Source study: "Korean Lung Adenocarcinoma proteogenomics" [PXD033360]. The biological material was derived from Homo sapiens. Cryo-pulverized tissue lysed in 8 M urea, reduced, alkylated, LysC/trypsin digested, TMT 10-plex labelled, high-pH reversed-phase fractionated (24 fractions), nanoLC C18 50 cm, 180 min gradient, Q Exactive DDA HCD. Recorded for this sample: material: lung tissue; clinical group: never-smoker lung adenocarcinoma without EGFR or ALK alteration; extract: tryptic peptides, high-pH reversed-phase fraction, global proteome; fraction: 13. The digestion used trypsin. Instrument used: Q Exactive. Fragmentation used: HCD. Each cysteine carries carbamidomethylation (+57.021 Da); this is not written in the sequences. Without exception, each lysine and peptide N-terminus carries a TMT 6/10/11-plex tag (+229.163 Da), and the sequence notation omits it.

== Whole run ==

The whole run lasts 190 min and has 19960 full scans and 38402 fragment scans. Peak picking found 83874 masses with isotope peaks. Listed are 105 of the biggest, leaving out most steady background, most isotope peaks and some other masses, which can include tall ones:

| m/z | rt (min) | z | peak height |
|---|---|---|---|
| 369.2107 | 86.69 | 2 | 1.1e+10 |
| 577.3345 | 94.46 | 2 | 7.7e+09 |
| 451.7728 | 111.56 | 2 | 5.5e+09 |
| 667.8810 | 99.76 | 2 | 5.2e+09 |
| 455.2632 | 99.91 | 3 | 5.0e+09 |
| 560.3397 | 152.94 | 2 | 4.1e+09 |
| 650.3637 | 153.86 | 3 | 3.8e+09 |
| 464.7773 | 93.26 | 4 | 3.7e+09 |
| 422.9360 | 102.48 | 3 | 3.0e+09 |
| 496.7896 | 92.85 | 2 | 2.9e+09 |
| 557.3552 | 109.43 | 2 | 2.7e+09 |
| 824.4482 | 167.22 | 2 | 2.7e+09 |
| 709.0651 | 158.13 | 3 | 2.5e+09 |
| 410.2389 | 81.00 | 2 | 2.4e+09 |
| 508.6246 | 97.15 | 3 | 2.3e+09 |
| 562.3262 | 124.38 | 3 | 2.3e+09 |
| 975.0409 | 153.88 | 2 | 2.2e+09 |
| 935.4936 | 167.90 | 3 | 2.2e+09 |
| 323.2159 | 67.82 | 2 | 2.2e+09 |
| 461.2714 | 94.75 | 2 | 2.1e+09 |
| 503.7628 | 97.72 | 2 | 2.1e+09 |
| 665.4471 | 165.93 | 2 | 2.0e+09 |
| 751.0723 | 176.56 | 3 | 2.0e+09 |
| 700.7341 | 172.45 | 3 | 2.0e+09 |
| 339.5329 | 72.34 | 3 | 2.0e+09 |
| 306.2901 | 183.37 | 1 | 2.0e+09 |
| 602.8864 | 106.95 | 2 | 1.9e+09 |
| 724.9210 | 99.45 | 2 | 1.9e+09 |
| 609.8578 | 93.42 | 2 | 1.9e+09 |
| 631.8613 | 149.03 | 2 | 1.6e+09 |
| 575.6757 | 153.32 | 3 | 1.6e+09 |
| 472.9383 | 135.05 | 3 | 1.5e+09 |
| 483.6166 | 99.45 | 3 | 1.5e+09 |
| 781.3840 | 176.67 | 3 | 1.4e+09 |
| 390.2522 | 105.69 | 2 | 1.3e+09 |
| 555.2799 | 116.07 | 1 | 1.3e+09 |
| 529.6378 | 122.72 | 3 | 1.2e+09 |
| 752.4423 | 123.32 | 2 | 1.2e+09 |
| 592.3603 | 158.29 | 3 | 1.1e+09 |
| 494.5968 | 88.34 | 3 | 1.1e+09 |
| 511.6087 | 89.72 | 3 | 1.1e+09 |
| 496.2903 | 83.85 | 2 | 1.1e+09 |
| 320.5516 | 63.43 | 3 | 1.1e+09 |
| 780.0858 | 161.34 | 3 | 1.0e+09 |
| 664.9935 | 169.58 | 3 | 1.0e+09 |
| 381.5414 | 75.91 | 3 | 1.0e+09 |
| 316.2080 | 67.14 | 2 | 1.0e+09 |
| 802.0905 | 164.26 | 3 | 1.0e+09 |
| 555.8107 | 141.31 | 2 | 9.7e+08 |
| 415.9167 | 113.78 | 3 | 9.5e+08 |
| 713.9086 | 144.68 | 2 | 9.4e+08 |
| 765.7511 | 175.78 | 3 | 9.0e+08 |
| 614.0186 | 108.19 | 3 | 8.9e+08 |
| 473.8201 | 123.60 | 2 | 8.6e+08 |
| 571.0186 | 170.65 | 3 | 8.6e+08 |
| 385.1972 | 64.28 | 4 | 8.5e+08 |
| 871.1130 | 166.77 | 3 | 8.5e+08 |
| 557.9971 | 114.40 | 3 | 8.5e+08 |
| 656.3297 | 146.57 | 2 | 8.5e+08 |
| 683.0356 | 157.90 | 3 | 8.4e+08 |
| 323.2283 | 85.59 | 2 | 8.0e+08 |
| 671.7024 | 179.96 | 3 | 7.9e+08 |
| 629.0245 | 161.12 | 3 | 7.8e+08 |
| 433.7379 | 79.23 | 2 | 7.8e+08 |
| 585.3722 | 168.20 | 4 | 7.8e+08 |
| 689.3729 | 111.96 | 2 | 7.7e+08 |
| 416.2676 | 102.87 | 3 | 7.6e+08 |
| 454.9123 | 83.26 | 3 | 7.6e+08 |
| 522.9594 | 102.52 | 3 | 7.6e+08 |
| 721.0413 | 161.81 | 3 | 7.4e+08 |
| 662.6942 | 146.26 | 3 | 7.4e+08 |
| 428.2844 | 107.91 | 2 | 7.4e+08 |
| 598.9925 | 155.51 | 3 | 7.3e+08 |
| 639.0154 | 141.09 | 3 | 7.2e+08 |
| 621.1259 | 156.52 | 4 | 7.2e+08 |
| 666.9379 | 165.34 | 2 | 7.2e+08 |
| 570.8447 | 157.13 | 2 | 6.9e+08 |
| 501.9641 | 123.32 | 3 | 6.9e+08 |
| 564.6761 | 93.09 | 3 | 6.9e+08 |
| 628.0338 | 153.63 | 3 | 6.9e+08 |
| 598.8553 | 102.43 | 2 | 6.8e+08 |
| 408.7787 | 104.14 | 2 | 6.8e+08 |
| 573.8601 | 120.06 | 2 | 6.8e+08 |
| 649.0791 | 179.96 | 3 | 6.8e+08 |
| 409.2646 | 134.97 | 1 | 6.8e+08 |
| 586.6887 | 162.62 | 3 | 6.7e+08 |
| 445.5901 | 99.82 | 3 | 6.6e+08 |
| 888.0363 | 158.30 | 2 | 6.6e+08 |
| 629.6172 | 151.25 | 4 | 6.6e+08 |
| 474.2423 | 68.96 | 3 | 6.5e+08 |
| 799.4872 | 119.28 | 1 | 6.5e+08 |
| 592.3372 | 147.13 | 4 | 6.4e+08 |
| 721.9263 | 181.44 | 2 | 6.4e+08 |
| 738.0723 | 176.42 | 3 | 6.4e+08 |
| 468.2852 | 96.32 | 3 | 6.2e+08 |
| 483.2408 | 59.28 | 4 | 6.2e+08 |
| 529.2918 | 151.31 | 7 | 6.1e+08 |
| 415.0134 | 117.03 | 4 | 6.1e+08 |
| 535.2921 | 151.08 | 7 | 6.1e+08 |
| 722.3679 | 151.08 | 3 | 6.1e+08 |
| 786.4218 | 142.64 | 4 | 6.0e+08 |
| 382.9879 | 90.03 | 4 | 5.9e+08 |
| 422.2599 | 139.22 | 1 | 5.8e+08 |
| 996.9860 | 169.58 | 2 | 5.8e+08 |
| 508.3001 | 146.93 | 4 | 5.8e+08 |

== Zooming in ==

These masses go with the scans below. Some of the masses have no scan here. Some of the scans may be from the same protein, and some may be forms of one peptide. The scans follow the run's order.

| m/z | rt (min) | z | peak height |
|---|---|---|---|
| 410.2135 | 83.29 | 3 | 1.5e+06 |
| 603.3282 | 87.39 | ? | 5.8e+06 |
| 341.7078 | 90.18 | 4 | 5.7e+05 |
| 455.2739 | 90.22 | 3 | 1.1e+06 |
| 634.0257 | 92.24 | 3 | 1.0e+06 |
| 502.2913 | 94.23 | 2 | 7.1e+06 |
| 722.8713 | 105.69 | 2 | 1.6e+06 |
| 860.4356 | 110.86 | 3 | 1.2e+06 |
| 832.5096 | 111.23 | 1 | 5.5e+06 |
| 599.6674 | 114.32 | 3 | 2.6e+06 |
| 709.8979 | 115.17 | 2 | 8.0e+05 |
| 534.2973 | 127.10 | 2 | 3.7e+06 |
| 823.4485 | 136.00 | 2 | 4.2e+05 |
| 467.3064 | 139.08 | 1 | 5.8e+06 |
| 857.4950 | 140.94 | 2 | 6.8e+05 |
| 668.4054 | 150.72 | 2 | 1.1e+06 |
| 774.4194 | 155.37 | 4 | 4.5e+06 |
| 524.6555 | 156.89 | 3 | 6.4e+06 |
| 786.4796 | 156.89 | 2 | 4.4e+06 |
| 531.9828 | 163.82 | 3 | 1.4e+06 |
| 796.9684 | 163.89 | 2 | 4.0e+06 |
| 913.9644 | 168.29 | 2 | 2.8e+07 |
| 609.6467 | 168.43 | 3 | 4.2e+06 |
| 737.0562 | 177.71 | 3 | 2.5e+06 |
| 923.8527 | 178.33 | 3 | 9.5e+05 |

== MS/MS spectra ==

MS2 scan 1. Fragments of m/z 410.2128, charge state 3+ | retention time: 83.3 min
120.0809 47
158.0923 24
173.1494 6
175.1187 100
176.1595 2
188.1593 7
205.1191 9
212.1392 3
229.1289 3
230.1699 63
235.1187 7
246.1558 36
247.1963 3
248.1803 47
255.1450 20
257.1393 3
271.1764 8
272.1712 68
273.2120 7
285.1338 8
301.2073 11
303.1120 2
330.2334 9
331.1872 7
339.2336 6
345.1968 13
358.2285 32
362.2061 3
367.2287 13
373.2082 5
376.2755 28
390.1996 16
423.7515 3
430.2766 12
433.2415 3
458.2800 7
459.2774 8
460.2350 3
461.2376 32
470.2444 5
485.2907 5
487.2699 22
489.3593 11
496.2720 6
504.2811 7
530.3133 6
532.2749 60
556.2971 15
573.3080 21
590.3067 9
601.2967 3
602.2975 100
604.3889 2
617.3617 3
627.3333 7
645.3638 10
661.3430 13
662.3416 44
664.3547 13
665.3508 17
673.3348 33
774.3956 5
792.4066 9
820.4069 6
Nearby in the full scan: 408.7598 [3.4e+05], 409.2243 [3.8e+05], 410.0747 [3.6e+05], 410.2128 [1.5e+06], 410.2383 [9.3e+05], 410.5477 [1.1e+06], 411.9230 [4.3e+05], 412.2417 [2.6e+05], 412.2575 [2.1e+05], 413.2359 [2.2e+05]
Peptide matches:
1. QEDAFHPR [confident, 99%]
From: Partitioning defective 3 homolog (PARD3, Q8TEW0)
Fragment matches:
mz,ion
120.0809,imm(F)
158.0923,y1-NH3
175.1187,y1
205.1191,y3++
230.1699,whole tag
235.1187,internal-HP
255.1450,y2-NH3
257.1393,internal-FH-CO
272.1712,y2
285.1338,internal-FH
330.2334,a1
358.2285,b1
459.2774,a2
470.2444,b2-NH3
487.2699,b2
556.2971,y4
602.2975,b3
627.3333,y5
673.3348,b4
792.4066,a5
820.4069,b5

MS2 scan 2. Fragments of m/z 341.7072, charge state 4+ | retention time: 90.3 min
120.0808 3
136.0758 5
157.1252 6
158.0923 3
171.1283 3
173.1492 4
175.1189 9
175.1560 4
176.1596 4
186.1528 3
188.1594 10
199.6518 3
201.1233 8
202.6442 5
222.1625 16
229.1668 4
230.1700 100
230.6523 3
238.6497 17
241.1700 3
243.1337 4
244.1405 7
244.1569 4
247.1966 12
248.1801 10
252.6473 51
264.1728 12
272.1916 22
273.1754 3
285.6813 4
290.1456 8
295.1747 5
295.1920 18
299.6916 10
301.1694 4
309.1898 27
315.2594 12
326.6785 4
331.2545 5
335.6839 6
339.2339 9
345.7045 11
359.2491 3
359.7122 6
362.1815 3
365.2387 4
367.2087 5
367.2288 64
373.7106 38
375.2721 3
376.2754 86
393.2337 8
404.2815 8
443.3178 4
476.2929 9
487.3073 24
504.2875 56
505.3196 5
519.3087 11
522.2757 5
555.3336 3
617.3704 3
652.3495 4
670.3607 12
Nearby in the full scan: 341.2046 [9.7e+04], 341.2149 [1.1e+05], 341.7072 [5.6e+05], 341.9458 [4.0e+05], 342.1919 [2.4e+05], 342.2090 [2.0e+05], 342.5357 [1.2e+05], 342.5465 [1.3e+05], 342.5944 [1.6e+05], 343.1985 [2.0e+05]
Peptide matches:
1. HHLELEK [confident, 98%]
From: Zinc finger protein 280D (ZNF280D, Q6N043) (or a close relative)
Fragment matches:
mz,ion
230.1700,whole tag
243.1337,internal-LE
244.1569,y2-H2O++
252.6473,b2++
309.1898,b3++
339.2339,a1
359.2491,y1-NH3
367.2288,b1
373.7106,b4++
376.2754,y1
476.2929,a2
487.3073,y2-H2O
504.2875,b2
505.3196,y2
617.3704,b3

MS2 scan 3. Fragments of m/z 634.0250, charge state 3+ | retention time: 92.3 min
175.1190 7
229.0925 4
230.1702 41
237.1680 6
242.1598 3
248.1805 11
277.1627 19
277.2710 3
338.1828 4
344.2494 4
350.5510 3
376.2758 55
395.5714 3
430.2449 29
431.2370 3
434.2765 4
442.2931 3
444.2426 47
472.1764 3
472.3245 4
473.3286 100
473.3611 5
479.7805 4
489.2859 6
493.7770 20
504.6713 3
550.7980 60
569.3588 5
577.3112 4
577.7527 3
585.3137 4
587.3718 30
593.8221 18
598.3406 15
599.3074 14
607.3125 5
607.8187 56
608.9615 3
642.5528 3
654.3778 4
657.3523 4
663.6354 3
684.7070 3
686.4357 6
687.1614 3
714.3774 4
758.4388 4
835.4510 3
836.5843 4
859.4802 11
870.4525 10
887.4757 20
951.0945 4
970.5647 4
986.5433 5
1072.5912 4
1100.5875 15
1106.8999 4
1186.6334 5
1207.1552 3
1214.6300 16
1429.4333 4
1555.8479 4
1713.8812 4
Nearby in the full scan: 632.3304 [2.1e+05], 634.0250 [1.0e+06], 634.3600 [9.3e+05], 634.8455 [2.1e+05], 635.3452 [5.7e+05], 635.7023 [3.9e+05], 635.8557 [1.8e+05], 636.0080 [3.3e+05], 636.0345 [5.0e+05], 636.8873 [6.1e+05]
Peptide matches:
1. RPSTSEVNNVNPK [confident, 99%]
From: Zinc finger protein 280D (ZNF280D, Q6N043)
Fragment matches:
mz,ion
229.0925,internal-NN
230.1702,whole tag
237.1680,y2++
376.2758,y1
444.2426,b6++
473.3286,y2
493.7770,b7++
550.7980,b8++
569.3588,y3-H2O
587.3718,y3
599.3074,b9-NH3++
607.8187,b9++
654.3778,b4-NH3
657.3523,b10++
686.4357,y4
714.3774,b11++
758.4388,b5
859.4802,a6
870.4525,b6-NH3
887.4757,b6
986.5433,b7
1072.5912,a8
1100.5875,b8
1186.6334,a9
1214.6300,b9

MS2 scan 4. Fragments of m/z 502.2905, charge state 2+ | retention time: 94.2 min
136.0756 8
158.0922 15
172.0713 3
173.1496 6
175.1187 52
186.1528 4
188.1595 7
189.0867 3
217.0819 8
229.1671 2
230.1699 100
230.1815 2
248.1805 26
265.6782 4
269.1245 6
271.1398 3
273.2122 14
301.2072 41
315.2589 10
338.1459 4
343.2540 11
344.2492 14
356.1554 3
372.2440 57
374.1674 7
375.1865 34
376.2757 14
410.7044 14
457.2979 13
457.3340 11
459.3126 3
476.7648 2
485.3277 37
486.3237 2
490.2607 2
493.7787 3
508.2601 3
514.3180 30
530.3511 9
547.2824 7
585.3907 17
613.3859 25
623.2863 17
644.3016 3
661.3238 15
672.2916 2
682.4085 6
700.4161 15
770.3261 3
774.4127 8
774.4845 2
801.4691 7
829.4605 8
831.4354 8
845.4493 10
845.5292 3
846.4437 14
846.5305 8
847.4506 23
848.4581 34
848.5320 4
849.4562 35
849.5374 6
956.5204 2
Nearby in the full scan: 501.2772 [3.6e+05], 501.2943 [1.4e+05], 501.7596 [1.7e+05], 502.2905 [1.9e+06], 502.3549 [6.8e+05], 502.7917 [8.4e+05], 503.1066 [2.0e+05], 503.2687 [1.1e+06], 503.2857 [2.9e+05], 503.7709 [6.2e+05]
Peptide matches:
1. LNGVSER [confident, 98%]
From: Secreted frizzled-related protein 2 (SFRP2, Q96HF1)
Fragment matches:
mz,ion
158.0922,y1-NH3
175.1187,y1
230.1699,whole tag
271.1398,internal-NGV
315.2589,a1
343.2540,b1
374.1674,y3-NH3
457.2979,b2
486.3237,a3
490.2607,y4
493.7787,prec-NH3++
514.3180,b3
547.2824,y5
585.3907,a4
613.3859,b4
644.3016,y6-NH3
661.3238,y6
682.4085,b5-H2O
700.4161,b5
801.4691,a6
829.4605,b6

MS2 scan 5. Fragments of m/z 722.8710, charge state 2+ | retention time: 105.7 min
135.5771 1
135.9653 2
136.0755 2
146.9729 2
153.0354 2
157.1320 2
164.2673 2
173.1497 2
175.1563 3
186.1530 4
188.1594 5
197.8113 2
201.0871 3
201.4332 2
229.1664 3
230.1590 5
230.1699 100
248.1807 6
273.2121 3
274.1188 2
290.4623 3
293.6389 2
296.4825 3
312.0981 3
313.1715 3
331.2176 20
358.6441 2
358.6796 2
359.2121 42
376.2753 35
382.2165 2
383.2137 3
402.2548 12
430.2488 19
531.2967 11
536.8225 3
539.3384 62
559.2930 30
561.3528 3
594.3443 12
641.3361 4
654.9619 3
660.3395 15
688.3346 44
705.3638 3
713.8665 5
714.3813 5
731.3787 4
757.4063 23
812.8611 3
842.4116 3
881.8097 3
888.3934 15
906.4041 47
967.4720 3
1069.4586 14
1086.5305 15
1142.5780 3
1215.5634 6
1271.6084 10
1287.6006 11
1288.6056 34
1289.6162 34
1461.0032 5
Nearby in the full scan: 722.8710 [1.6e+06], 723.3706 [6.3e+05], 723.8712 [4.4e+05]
Peptide matches:
1. EEAEM[Oxidation]AYK [fairly confident, 90%]
From: Polymeric immunoglobulin receptor (PIGR, P01833)
Fragment matches:
mz,ion
136.0755,imm(Y)
201.0871,internal-EA
230.1699,whole tag
331.2176,a1
359.2121,b1
376.2753,y1
531.2967,a3
539.3384,y2
559.2930,b3
660.3395,a4
688.3346,b4
713.8665,prec-H2O++
757.4063,y4
842.4116,b6-CH4SO
888.3934,b6-H2O
906.4041,b6
1086.5305,y7

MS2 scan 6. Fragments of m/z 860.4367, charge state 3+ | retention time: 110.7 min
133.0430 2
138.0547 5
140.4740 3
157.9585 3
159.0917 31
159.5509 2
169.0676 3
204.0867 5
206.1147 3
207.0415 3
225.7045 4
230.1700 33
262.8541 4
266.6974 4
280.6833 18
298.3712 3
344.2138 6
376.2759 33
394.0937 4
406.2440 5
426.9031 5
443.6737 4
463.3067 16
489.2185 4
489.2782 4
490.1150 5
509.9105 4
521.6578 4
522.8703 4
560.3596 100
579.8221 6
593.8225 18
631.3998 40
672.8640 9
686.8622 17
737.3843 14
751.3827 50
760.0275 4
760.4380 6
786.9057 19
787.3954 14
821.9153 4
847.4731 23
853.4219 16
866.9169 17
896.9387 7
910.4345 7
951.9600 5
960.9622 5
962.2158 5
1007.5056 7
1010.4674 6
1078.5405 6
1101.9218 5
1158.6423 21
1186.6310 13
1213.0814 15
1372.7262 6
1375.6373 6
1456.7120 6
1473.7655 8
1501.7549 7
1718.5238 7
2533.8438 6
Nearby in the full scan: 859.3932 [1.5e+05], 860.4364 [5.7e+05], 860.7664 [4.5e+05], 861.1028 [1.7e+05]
Peptide matches:
1. AGVRPSSSGSAWEACSEAPSK [confident, 99%]
From: General transcription factor 3C polypeptide 1 (GTF3C1, Q12789)
Fragment matches:
mz,ion
133.0430,imm(C(cam))
159.0917,imm(W)
230.1700,whole tag
280.6833,y3++
376.2759,y1
463.3067,y2
560.3596,y3
593.8225,b11++
631.3998,y4
686.8622,b12++
751.3827,b13++
760.4380,y5
786.9057,b14++
847.4731,y6
866.9169,b15++
910.4345,b16++
1007.5056,y7
1010.4674,b18++
1078.5405,y8
1158.6423,a11
1186.6310,b11
1372.7262,b12
1375.6373,y10-H2O
1473.7655,a13
1501.7549,b13

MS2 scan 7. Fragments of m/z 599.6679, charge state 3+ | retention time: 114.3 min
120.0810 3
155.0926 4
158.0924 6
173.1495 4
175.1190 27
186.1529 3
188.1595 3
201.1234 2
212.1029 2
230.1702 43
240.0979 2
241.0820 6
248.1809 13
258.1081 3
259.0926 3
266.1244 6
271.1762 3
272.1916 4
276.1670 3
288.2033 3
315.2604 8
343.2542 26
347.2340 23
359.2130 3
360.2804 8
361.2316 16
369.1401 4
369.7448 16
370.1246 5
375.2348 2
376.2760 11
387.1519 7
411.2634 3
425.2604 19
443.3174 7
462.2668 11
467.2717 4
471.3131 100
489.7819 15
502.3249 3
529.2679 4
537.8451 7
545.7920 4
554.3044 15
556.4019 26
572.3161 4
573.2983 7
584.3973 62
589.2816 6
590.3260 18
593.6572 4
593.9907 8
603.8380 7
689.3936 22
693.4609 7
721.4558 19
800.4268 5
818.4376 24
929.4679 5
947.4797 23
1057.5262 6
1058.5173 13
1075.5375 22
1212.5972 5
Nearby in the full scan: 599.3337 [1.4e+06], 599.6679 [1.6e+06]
Peptide matches:
1. IQIHQEEVQSSLR selected as M+1 [confident, 99%]
From: Nesprin-1 (SYNE1, Q8NF91)
Fragment matches:
mz,ion
158.0924,y1-NH3
175.1190,y1
201.1234,internal-SL
230.1702,whole tag
240.0979,internal-QE-H2O
241.0820,internal-EE-H2O
258.1081,internal-QE
259.0926,internal-EE
266.1244,internal-HQ
271.1762,y2-NH3
288.2033,y2
315.2604,a1
343.2542,b1
361.2316,b4++
369.1401,internal-QEE-H2O
375.2348,y3
387.1519,internal-QEE
425.2604,b5++
443.3174,a2
462.2668,y4
471.3131,b2
489.7819,b6++
529.2679,y9-H2O++
545.7920,b7-NH3++
554.3044,b7++
556.4019,a3
572.3161,y5-H2O
573.2983,y5-NH3
584.3973,b3
590.3260,y5
593.6572,prec-NH3+++
593.9907,prec-NH3+++ isotope
603.8380,b8++
689.3936,y6
693.4609,a4
721.4558,b4
800.4268,y7-H2O
818.4376,y7
929.4679,y8-H2O
947.4797,y8
1057.5262,y9-H2O
1058.5173,y9-NH3
1075.5375,y9
1212.5972,y10

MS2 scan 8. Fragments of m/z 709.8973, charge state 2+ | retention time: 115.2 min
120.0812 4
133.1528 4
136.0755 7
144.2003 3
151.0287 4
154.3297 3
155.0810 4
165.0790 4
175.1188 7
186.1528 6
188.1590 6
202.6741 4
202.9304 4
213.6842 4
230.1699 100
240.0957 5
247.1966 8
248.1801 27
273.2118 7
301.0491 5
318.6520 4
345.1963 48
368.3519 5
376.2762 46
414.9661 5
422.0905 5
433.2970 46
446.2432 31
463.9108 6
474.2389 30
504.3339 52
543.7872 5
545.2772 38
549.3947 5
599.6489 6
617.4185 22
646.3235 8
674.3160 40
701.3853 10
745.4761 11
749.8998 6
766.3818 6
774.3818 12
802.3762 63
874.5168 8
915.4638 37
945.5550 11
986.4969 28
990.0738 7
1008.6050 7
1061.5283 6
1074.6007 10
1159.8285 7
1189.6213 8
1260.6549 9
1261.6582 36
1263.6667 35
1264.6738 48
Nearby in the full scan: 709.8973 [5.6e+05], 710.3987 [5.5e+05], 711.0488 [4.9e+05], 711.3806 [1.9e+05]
Peptide matches:
1. DEAEQLAGK [confident, 99%]
From: Nesprin-1 (SYNE1, Q8NF91)
Fragment matches:
mz,ion
230.1699,whole tag
345.1963,b1
376.2762,y1
433.2970,y2
446.2432,a2
474.2389,b2
504.3339,y3
545.2772,b3
617.4185,y4
646.3235,a4
674.3160,b4
701.3853,prec-NH3++
745.4761,y5
774.3818,a5
802.3762,b5
874.5168,y6
915.4638,b6
945.5550,y7
986.4969,b7
1074.6007,y8

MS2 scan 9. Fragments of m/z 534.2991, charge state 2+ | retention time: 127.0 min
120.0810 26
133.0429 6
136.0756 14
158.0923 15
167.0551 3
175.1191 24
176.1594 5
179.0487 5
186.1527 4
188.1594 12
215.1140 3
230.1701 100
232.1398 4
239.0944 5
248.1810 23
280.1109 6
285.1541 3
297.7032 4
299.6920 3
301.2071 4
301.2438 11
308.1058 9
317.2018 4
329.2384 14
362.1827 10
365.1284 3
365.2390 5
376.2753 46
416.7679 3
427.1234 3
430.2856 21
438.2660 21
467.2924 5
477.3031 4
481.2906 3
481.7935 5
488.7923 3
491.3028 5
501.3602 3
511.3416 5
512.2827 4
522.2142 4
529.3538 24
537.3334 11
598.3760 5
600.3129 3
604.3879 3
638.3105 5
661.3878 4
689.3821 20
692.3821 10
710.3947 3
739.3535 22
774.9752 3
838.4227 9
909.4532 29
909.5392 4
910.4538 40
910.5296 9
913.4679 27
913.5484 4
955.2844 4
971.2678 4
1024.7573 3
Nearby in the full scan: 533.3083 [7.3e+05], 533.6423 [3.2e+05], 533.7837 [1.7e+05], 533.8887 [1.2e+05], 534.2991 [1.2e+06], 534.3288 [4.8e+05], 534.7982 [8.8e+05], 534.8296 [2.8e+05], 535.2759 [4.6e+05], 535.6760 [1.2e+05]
Peptide matches:
1. VTVCFGR [confident, 99%]
From: Partitioning defective 3 homolog (PARD3, Q8TEW0) (or a close relative)
Fragment matches:
mz,ion
120.0810,imm(F)
133.0429,imm(C(cam))
158.0923,y1-NH3
175.1191,y1
215.1140,y2-NH3
230.1701,whole tag
232.1398,y2
301.2438,a1
329.2384,b1
362.1827,y3-NH3
365.1284,internal-CFG
430.2856,b2
501.3602,a3
511.3416,b3-H2O
522.2142,y4-NH3
529.3538,b3
638.3105,y5
661.3878,a4
689.3821,b4
739.3535,y6

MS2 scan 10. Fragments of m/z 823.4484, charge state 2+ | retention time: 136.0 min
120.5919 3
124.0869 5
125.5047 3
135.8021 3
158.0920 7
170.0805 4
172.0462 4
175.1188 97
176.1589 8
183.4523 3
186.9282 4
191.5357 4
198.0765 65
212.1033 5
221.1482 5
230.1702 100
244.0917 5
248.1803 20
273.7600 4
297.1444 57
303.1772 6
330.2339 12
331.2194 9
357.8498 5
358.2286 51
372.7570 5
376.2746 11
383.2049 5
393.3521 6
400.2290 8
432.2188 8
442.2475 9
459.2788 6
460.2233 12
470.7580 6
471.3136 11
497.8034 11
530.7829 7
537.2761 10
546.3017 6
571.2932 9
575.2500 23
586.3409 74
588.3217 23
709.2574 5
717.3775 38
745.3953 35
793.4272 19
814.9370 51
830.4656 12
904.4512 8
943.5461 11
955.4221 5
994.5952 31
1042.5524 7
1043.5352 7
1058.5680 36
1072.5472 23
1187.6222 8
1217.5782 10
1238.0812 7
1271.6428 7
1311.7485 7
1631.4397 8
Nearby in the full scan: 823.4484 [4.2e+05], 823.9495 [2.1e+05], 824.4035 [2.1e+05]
Peptide matches:
1. QLDMILDEQRR [confident, 99%]
From: Protein ERGIC-53 (LMAN1, P49257)
Fragment matches:
mz,ion
158.0920,y1-NH3
175.1188,y1
230.1702,whole tag
330.2339,a1
331.2194,y2
358.2286,b1
442.2475,y3-NH3
459.2788,y3
471.3136,b2
530.7829,y8++
571.2932,y4-NH3
586.3409,b3
588.3217,y4
717.3775,b4
814.9370,prec-NH3++
830.4656,b5
943.5461,b6
1042.5524,y8-H2O
1043.5352,y8-NH3
1058.5680,b7
1187.6222,b8
1271.6428,y10-NH3

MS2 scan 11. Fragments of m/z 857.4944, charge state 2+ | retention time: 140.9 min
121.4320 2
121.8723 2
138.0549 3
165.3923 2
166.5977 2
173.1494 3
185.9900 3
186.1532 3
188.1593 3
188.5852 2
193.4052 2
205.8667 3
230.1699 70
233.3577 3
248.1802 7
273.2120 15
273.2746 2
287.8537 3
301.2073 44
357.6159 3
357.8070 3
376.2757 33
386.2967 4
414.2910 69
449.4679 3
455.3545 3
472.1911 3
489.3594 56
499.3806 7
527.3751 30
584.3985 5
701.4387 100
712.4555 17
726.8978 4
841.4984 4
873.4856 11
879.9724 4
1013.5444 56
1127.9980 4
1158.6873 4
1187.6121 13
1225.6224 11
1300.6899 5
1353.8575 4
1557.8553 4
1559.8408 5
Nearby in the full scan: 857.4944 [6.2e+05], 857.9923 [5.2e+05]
Peptide matches:
1. ALIGQEGDPDLK [confident, 99%]
From: General transcription factor 3C polypeptide 1 (GTF3C1, Q12789)
Fragment matches:
mz,ion
230.1699,whole tag
273.2120,a1
301.2073,b1
376.2757,y1
386.2967,a2
414.2910,b2
489.3594,y2
499.3806,a3
527.3751,b3
584.3985,b4
701.4387,y4
712.4555,b5
841.4984,b6
873.4856,y6
1013.5444,b8
1187.6121,y9
1225.6224,b10
1300.6899,y10

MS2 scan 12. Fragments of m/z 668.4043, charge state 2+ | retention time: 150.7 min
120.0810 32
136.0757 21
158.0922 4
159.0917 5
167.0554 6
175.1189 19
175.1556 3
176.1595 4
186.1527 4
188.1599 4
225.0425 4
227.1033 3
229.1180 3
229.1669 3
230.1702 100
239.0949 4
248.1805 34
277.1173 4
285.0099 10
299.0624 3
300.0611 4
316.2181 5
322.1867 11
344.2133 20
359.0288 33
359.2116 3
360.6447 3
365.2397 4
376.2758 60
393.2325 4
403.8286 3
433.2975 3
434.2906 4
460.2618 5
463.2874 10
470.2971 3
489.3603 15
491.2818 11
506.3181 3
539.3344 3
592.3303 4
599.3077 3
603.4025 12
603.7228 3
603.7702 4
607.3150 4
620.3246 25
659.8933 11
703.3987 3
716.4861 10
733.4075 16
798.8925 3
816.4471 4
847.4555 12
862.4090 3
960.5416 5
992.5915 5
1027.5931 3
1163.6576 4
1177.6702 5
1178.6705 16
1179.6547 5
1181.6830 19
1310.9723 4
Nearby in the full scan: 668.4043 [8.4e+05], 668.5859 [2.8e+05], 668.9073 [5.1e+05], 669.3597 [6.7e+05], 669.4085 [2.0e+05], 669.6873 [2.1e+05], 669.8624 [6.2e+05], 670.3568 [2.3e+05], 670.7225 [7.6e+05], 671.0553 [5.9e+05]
Peptide matches:
1. NFELNLK [confident, 99%]
From: Pentatricopeptide repeat-containing protein 1, mitochondrial (PTCD1, O75127)
Fragment matches:
mz,ion
120.0810,imm(F)
230.1702,whole tag
316.2181,a1
344.2133,b1
376.2758,y1
463.2874,a2
489.3603,y2
491.2818,b2
592.3303,a3
603.4025,y3
620.3246,b3
659.8933,prec-NH3++
716.4861,y4
733.4075,b4
847.4555,b5
960.5416,b6
992.5915,y6

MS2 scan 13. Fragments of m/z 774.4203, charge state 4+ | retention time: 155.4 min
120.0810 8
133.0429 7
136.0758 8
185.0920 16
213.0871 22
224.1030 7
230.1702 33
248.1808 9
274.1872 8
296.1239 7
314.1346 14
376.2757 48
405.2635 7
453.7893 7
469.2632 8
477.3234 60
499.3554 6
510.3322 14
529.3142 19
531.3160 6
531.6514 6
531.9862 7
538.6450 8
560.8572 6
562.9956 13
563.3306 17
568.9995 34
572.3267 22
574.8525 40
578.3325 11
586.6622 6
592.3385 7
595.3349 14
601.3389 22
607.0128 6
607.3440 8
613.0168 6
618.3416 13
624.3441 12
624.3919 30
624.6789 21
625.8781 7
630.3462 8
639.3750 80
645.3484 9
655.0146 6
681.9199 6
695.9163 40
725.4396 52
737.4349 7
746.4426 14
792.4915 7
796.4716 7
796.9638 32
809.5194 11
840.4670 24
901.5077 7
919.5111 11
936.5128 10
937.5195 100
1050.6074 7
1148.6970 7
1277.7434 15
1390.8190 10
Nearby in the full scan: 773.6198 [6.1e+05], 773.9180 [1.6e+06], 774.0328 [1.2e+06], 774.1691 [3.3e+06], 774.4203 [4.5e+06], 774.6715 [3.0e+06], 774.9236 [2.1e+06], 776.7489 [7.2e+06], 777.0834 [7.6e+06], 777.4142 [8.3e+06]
Peptide matches:
1. LRPAAAPLEELTM[Oxidation]GTSCLPDTFTK selected as M+1 [fairly confident, 90%]
From: General transcription factor 3C polypeptide 1 (GTF3C1, Q12789)
Fragment matches:
mz,ion
120.0810,imm(F)
133.0429,imm(C(cam))
185.0920,internal-PD-CO
213.0871,internal-PD
230.1702,whole tag
296.1239,internal-PDT-H2O
314.1346,internal-PDT
376.2757,y1
405.2635,b6++
453.7893,b7++
469.2632,y6++
477.3234,y2
499.3554,b2
510.3322,b8++
574.8525,b9++
624.3919,y3
639.3750,b10++
695.9163,b11++
725.4396,y4
737.4349,b12-H2O++
746.4426,b12++
792.4915,b6-NH3
809.5194,b6
840.4670,y5
919.5111,y6-H2O
937.5195,y6
1050.6074,y7
1148.6970,b9
1277.7434,b10
1390.8190,b11

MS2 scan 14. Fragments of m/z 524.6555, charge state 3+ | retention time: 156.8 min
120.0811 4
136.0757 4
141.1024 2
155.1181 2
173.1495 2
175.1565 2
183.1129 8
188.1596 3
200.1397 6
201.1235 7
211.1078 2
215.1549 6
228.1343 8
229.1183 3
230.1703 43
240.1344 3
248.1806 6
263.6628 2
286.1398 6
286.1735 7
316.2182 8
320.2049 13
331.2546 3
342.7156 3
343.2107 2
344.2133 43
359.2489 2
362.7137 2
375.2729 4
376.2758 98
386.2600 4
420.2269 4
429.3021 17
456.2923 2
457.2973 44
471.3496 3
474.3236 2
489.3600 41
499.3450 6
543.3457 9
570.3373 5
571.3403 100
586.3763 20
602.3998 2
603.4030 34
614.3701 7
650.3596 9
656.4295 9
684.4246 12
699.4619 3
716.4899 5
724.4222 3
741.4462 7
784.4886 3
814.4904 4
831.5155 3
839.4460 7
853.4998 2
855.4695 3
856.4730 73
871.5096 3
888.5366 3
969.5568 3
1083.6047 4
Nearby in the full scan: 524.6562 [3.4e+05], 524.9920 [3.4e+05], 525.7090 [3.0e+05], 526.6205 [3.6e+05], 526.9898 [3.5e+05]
Peptide matches:
1. NINIGDLNIK [confident, 99%]
From: Isoform C15orf38-AP3S2 of Arpin (ARPIN, Q7Z6K5-2) (or a close relative)
Fragment matches:
mz,ion
200.1397,internal-IN-CO
201.1235,internal-DL-CO
228.1343,internal-IN
229.1183,internal-DL
230.1703,whole tag
286.1398,internal-IGD
316.2182,a1
344.2133,b1
359.2489,y1-NH3
376.2758,y1
429.3021,a2
457.2973,b2
471.3496,y2-H2O
489.3600,y2
543.3457,a3
571.3403,b3
586.3763,y3-NH3
603.4030,y3
656.4295,a4
684.4246,b4
699.4619,y4-NH3
716.4899,y4
724.4222,b5-NH3
741.4462,b5
814.4904,y5-NH3
831.5155,y5
839.4460,b6-NH3
856.4730,b6
871.5096,y6-NH3
888.5366,y6
969.5568,b7
1083.6047,b8

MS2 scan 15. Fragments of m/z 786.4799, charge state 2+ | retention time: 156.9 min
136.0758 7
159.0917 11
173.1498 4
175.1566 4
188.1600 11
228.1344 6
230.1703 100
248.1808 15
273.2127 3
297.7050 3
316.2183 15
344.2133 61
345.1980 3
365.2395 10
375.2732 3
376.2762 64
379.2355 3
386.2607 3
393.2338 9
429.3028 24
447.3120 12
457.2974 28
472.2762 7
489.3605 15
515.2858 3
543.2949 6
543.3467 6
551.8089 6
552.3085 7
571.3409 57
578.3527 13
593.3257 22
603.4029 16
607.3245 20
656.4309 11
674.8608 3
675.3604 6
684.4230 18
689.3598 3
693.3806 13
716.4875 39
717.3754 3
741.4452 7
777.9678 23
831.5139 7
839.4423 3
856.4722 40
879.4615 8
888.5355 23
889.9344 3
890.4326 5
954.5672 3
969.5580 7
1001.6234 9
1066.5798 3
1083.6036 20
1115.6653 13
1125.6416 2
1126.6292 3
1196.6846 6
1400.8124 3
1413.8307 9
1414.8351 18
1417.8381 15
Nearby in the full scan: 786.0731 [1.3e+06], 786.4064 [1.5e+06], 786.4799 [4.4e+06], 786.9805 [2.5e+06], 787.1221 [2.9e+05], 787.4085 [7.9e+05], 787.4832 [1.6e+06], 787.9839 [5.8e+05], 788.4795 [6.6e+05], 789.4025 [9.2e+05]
Same neutral mass as scan 14, at another charge and at about the same time. Recurring here: scan 14's b7, b8, y1, y2, y3, y4, y5 and y6.
Peptide matches:
1. NINIGDLNIK [confident, 99%]
From: Isoform C15orf38-AP3S2 of Arpin (ARPIN, Q7Z6K5-2) (or a close relative)
Fragment matches:
mz,ion
228.1344,internal-IN
230.1703,whole tag
316.2183,a1
344.2133,b1
376.2762,y1
429.3028,a2
457.2974,b2
489.3605,y2
543.3467,a3
571.3409,b3
603.4029,y3
656.4309,a4
684.4230,b4
716.4875,y4
741.4452,b5
777.9678,prec-NH3++
831.5139,y5
839.4423,b6-NH3
856.4722,b6
888.5355,y6
969.5580,b7
1001.6234,y7
1066.5798,b8-NH3
1083.6036,b8
1115.6653,y8
1196.6846,b9

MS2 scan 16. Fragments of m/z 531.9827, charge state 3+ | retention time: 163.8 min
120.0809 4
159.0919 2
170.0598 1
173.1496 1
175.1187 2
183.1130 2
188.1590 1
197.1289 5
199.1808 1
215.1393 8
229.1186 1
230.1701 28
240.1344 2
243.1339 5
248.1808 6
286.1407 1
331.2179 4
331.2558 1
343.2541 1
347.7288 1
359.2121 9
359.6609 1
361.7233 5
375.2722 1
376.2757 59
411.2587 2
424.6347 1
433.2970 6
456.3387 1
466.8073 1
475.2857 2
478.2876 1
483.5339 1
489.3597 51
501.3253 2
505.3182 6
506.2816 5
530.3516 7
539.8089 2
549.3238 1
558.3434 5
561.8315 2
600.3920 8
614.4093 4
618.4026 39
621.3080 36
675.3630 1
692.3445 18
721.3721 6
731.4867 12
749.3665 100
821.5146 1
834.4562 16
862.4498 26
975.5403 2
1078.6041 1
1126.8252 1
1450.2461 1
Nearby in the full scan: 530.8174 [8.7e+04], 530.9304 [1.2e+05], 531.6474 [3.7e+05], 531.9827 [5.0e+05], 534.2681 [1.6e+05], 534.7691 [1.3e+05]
Peptide matches:
1. EFDAGIIELK selected as M+1 [confident, 99%]
From: Nesprin-1 (SYNE1, Q8NF91)
Fragment matches:
mz,ion
120.0809,imm(F)
215.1393,internal-IE-CO
230.1701,whole tag
243.1339,internal-IE
331.2179,a1
359.2121,b1
376.2757,y1
478.2876,a2
489.3597,y2
506.2816,b2
600.3920,y3-H2O
618.4026,y3
621.3080,b3
692.3445,b4
721.3721,a5
731.4867,y4
749.3665,b5
834.4562,a6
862.4498,b6
975.5403,b7

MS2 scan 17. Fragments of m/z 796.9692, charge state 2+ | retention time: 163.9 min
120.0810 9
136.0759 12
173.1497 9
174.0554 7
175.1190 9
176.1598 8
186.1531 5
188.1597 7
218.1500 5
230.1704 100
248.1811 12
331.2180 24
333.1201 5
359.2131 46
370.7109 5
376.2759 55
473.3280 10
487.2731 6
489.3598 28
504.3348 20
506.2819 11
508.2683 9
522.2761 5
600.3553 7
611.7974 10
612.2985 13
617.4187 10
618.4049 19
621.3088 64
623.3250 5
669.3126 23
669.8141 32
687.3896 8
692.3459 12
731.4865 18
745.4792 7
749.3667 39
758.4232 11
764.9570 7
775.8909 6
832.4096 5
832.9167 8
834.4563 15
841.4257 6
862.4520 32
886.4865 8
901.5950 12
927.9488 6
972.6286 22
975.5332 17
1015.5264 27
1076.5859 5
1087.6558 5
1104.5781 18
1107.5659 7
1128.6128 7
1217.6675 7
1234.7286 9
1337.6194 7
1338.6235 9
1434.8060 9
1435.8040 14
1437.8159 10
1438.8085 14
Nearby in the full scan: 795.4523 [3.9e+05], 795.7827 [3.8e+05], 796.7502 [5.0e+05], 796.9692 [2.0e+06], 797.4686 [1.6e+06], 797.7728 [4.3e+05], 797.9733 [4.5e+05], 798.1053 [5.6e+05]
Peptide matches:
1. EFDAGIIELK [confident, 99%]
From: Nesprin-1 (SYNE1, Q8NF91)
Fragment matches:
mz,ion
120.0810,imm(F)
230.1704,whole tag
331.2180,a1
359.2131,b1
376.2759,y1
489.3598,y2
506.2819,b2
618.4049,y3
621.3088,b3
692.3459,b4
731.4865,y4
749.3667,b5
834.4563,a6
862.4520,b6
901.5950,y6
972.6286,y7
975.5332,b7
1076.5859,a8
1087.6558,y8
1104.5781,b8
1217.6675,b9
1234.7286,y9

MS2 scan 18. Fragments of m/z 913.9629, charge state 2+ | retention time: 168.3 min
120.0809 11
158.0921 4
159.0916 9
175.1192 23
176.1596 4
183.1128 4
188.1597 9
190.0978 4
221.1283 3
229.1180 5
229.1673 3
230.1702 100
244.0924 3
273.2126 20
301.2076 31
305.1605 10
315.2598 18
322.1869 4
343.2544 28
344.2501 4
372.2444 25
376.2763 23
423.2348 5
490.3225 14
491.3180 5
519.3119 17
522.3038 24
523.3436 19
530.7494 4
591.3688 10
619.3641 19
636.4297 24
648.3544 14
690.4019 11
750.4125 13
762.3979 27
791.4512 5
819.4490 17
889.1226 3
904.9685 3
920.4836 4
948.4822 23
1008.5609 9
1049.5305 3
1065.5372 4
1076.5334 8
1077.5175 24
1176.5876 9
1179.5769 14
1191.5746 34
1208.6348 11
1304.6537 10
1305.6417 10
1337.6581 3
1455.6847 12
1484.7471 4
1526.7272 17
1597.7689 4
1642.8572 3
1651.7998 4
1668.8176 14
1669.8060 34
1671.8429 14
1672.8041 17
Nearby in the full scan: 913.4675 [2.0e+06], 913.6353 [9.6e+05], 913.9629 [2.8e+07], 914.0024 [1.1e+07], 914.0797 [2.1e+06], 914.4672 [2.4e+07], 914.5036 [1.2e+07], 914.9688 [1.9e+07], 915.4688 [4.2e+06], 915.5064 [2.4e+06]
Peptide matches:
1. AAFENWEVEVTFR [confident, 99%]
From: Protein ERGIC-53 (LMAN1, P49257)
Fragment matches:
mz,ion
120.0809,imm(F)
158.0921,y1-NH3
159.0916,imm(W)
175.1192,y1
229.1180,internal-EV
230.1702,whole tag
244.0924,internal-EN
273.2126,a1
301.2076,b1
305.1605,y2-NH3
322.1869,y2
344.2501,a2
372.2444,b2
423.2348,y3
491.3180,a3
519.3119,b3
522.3038,y4
648.3544,b4
750.4125,y6
762.3979,b5
904.9685,prec-H2O++
920.4836,a6
948.4822,b6
1049.5305,a7
1065.5372,y8
1077.5175,b7
1176.5876,b8
1179.5769,y9
1305.6417,b9
1455.6847,y11
1526.7272,y12
Likely interfering peptide: LFEAEEQDLFK/2 at m/z 914.00, with y1 376.2763, b2 490.3225, y2 523.3436, b3 619.3641, y3 636.4297, b4 690.4019, b5 819.4490, y6 1008.5609, b8 1191.5746, y8 1208.6348, b9 1304.6537, y10 1484.7471

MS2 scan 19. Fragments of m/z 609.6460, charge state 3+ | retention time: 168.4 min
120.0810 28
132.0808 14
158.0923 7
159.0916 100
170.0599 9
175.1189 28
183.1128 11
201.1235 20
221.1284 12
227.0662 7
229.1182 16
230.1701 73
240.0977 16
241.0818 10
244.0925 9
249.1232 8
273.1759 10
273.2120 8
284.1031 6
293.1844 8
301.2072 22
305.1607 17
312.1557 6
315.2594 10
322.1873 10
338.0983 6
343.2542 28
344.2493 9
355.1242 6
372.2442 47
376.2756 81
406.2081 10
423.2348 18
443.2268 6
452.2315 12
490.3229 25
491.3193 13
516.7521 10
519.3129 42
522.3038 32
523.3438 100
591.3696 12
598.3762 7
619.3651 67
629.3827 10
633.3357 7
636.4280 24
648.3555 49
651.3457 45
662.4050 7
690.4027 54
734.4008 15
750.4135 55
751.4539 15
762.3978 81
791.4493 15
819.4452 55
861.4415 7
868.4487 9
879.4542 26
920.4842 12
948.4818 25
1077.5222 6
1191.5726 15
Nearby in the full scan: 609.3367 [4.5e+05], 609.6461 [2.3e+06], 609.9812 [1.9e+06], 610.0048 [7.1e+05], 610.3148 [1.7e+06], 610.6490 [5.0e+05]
The same neutral mass as scan 18, at another charge and at about the same time. The peaks in common include scan 18's b5, b6, b7, y1, y2, y3, y4 and y6.
Peptide matches:
1. AAFENWEVEVTFR [confident, 99%]
From: Protein ERGIC-53 (LMAN1, P49257)
Fragment matches:
mz,ion
120.0810,imm(F)
158.0923,y1-NH3
159.0916,imm(W)
175.1189,y1
183.1128,internal-VT-H2O
201.1235,internal-VT
221.1284,internal-TF-CO
229.1182,internal-EV
230.1701,whole tag
244.0925,internal-EN
249.1232,internal-TF
273.2120,a1
301.2072,b1
305.1607,y2-NH3
322.1873,y2
344.2493,a2
372.2442,b2
406.2081,y3-NH3
423.2348,y3
491.3193,a3
519.3129,b3
522.3038,y4
633.3357,y5-H2O
648.3555,b4
651.3457,y5
734.4008,a5
750.4135,y6
762.3978,b5
861.4415,y7-H2O
879.4542,y7
920.4842,a6
948.4818,b6
1077.5222,b7
Likely interfering peptide: LFEAEEQDLFK/3 at m/z 609.67, with y1 376.2756, b2 490.3229, y2 523.3438, b3 619.3651, y3 636.4280, b4 690.4027, y4 751.4539, b5 819.4452, b8 1191.5726

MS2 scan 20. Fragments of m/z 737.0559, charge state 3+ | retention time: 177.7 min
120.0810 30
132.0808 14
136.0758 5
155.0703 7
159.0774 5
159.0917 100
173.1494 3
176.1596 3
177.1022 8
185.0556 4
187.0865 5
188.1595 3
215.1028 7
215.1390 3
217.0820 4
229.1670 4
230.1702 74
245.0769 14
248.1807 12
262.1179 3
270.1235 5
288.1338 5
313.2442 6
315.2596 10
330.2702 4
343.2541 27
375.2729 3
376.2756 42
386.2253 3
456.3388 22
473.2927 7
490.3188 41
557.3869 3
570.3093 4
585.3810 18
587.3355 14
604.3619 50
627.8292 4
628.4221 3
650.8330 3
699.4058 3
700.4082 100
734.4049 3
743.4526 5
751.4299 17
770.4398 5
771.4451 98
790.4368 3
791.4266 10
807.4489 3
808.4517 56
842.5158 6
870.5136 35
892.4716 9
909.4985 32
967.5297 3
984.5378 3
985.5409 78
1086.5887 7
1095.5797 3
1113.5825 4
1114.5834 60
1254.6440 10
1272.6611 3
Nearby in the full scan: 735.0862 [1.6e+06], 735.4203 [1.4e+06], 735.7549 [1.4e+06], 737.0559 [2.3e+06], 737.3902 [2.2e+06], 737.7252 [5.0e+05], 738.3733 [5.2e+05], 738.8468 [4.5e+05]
Peptide matches:
1. ILEDAVDEWTGFNNK [confident, 99%]
From: Nesprin-1 (SYNE1, Q8NF91)
Fragment matches:
mz,ion
120.0810,imm(F)
159.0774,internal-TG
159.0917,imm(W)
215.1028,internal-VD
217.0820,internal-ED-CO
230.1702,whole tag
245.0769,internal-ED
262.1179,internal-FN
270.1235,internal-WT-H2O
288.1338,internal-WT
315.2596,a1
343.2541,b1
376.2756,y1
456.3388,b2
473.2927,y2-NH3
490.3188,y2
557.3869,a3
585.3810,b3
587.3355,y3-NH3
604.3619,y3
700.4082,b4
734.4049,y4-NH3
743.4526,a5
751.4299,y4
771.4451,b5
791.4266,y5-NH3
808.4517,y5
842.5158,a6
870.5136,b6
892.4716,y6-NH3
909.4985,y6
967.5297,b7-H2O
985.5409,b7
1086.5887,a8
1095.5797,y7
1114.5834,b8

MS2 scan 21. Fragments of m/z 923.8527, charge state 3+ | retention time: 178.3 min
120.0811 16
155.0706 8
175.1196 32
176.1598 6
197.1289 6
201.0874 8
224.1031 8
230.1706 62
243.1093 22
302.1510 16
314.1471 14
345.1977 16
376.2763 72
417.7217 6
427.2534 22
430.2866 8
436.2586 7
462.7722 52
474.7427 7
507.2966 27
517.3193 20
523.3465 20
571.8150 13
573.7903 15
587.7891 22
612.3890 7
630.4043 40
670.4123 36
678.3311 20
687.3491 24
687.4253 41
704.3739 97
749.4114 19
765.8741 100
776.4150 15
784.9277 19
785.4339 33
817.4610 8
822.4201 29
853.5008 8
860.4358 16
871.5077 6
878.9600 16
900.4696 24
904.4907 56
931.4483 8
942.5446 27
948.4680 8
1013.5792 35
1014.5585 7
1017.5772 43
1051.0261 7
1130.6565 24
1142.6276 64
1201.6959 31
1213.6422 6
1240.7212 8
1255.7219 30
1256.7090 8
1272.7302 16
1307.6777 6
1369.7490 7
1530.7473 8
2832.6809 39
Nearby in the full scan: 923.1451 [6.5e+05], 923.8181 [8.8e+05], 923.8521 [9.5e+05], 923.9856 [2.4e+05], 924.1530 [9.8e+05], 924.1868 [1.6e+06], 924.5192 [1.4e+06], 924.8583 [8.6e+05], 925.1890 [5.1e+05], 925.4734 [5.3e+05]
Peptide matches:
1. SLSLGPSAAEINQAALLSIPGFVER [confident, 99%]
From: Short transient receptor potential channel 4-associated protein (TRPC4AP, Q8TEL6)
Fragment matches:
mz,ion
120.0811,imm(F)
175.1196,y1
201.0874,internal-AE
230.1706,whole tag
243.1093,internal-NQ
302.1510,internal-PGF
314.1471,internal-NQA
430.2866,b2
517.3193,b3
612.3890,b4-H2O
630.4043,b4
687.3491,y6-NH3
687.4253,b5
704.3739,y6
749.4114,y14-NH3++
817.4610,y7
853.5008,b7-H2O
871.5077,b7
904.4907,y8
942.5446,b8
1013.5792,b9
1017.5772,y9
1130.6565,y10
1142.6276,b10
1201.6959,y11
1255.7219,b11
1272.7302,y12
1369.7490,b12

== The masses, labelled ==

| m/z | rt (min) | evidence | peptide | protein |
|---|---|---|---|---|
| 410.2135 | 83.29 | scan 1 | QEDAFHPR | PARD3 |
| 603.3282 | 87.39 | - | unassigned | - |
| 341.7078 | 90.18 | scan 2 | HHLELEK | ZNF280D (or a close relative) |
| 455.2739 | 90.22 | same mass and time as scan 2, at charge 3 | HHLELEK | ZNF280D (or a close relative) |
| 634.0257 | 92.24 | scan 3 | RPSTSEVNNVNPK | ZNF280D |
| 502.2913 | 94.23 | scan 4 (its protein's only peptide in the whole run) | LNGVSER | SFRP2 (rests on one peptide) |
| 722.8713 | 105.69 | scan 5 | EEAEM[Oxidation]AYK | PIGR |
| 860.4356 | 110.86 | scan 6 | AGVRPSSSGSAWEACSEAPSK | GTF3C1 |
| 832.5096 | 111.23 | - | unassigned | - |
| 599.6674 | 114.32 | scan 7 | IQIHQEEVQSSLR selected as M+1 | SYNE1 |
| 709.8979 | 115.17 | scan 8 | DEAEQLAGK | SYNE1 |
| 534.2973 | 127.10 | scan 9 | VTVCFGR | PARD3 (or a close relative) |
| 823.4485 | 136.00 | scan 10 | QLDMILDEQRR | LMAN1 |
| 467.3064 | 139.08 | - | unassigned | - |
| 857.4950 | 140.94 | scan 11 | ALIGQEGDPDLK | GTF3C1 |
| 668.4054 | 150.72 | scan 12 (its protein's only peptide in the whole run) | NFELNLK | PTCD1 (rests on one peptide) |
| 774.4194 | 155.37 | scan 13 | LRPAAAPLEELTM[Oxidation]GTSCLPDTFTK selected as M+1 | GTF3C1 |
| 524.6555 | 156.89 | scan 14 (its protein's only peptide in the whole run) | NINIGDLNIK | ARPIN (or a close relative) (rests on one peptide) |
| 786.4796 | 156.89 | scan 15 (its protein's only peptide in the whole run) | NINIGDLNIK | ARPIN (or a close relative) (rests on one peptide) |
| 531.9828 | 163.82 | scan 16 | EFDAGIIELK selected as M+1 | SYNE1 |
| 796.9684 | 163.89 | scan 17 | EFDAGIIELK | SYNE1 |
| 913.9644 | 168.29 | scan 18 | AAFENWEVEVTFR | LMAN1 |
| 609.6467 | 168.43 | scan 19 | AAFENWEVEVTFR | LMAN1 |
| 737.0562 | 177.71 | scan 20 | ILEDAVDEWTGFNNK | SYNE1 |
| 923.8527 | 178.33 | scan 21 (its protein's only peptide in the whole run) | SLSLGPSAAEINQAALLSIPGFVER | TRPC4AP (rests on one peptide) |

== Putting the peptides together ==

- Scans 1 and 9: 2 peptides of Partitioning defective 3 homolog (PARD3, Q8TEW0). These scans cover residues 3-9 and 547-554 of its 1356 residues. 1 of the peptides could also come from a close relative.
- Scans 2 and 3: 2 peptides of Zinc finger protein 280D (ZNF280D, Q6N043). These scans cover residues 177-189 and 342-348 of its 979 residues. 1 of the peptides could also come from a close relative.
- Scans 6, 11 and 13: 3 peptides of General transcription factor 3C polypeptide 1 (GTF3C1, Q12789). These scans cover residues 161-172, 839-859 and 1688-1711 of its 2109 residues.
- Scans 7, 8, 16, 17 and 20: 4 peptides of Nesprin-1 (SYNE1, Q8NF91). These scans cover residues 4927-4939, 5205-5219, 6160-6168 and 6535-6544 of its 8797 residues.
- Scans 10, 18 and 19: 2 peptides of Protein ERGIC-53 (LMAN1, P49257). These scans cover residues 99-111 and 351-361 of its 510 residues.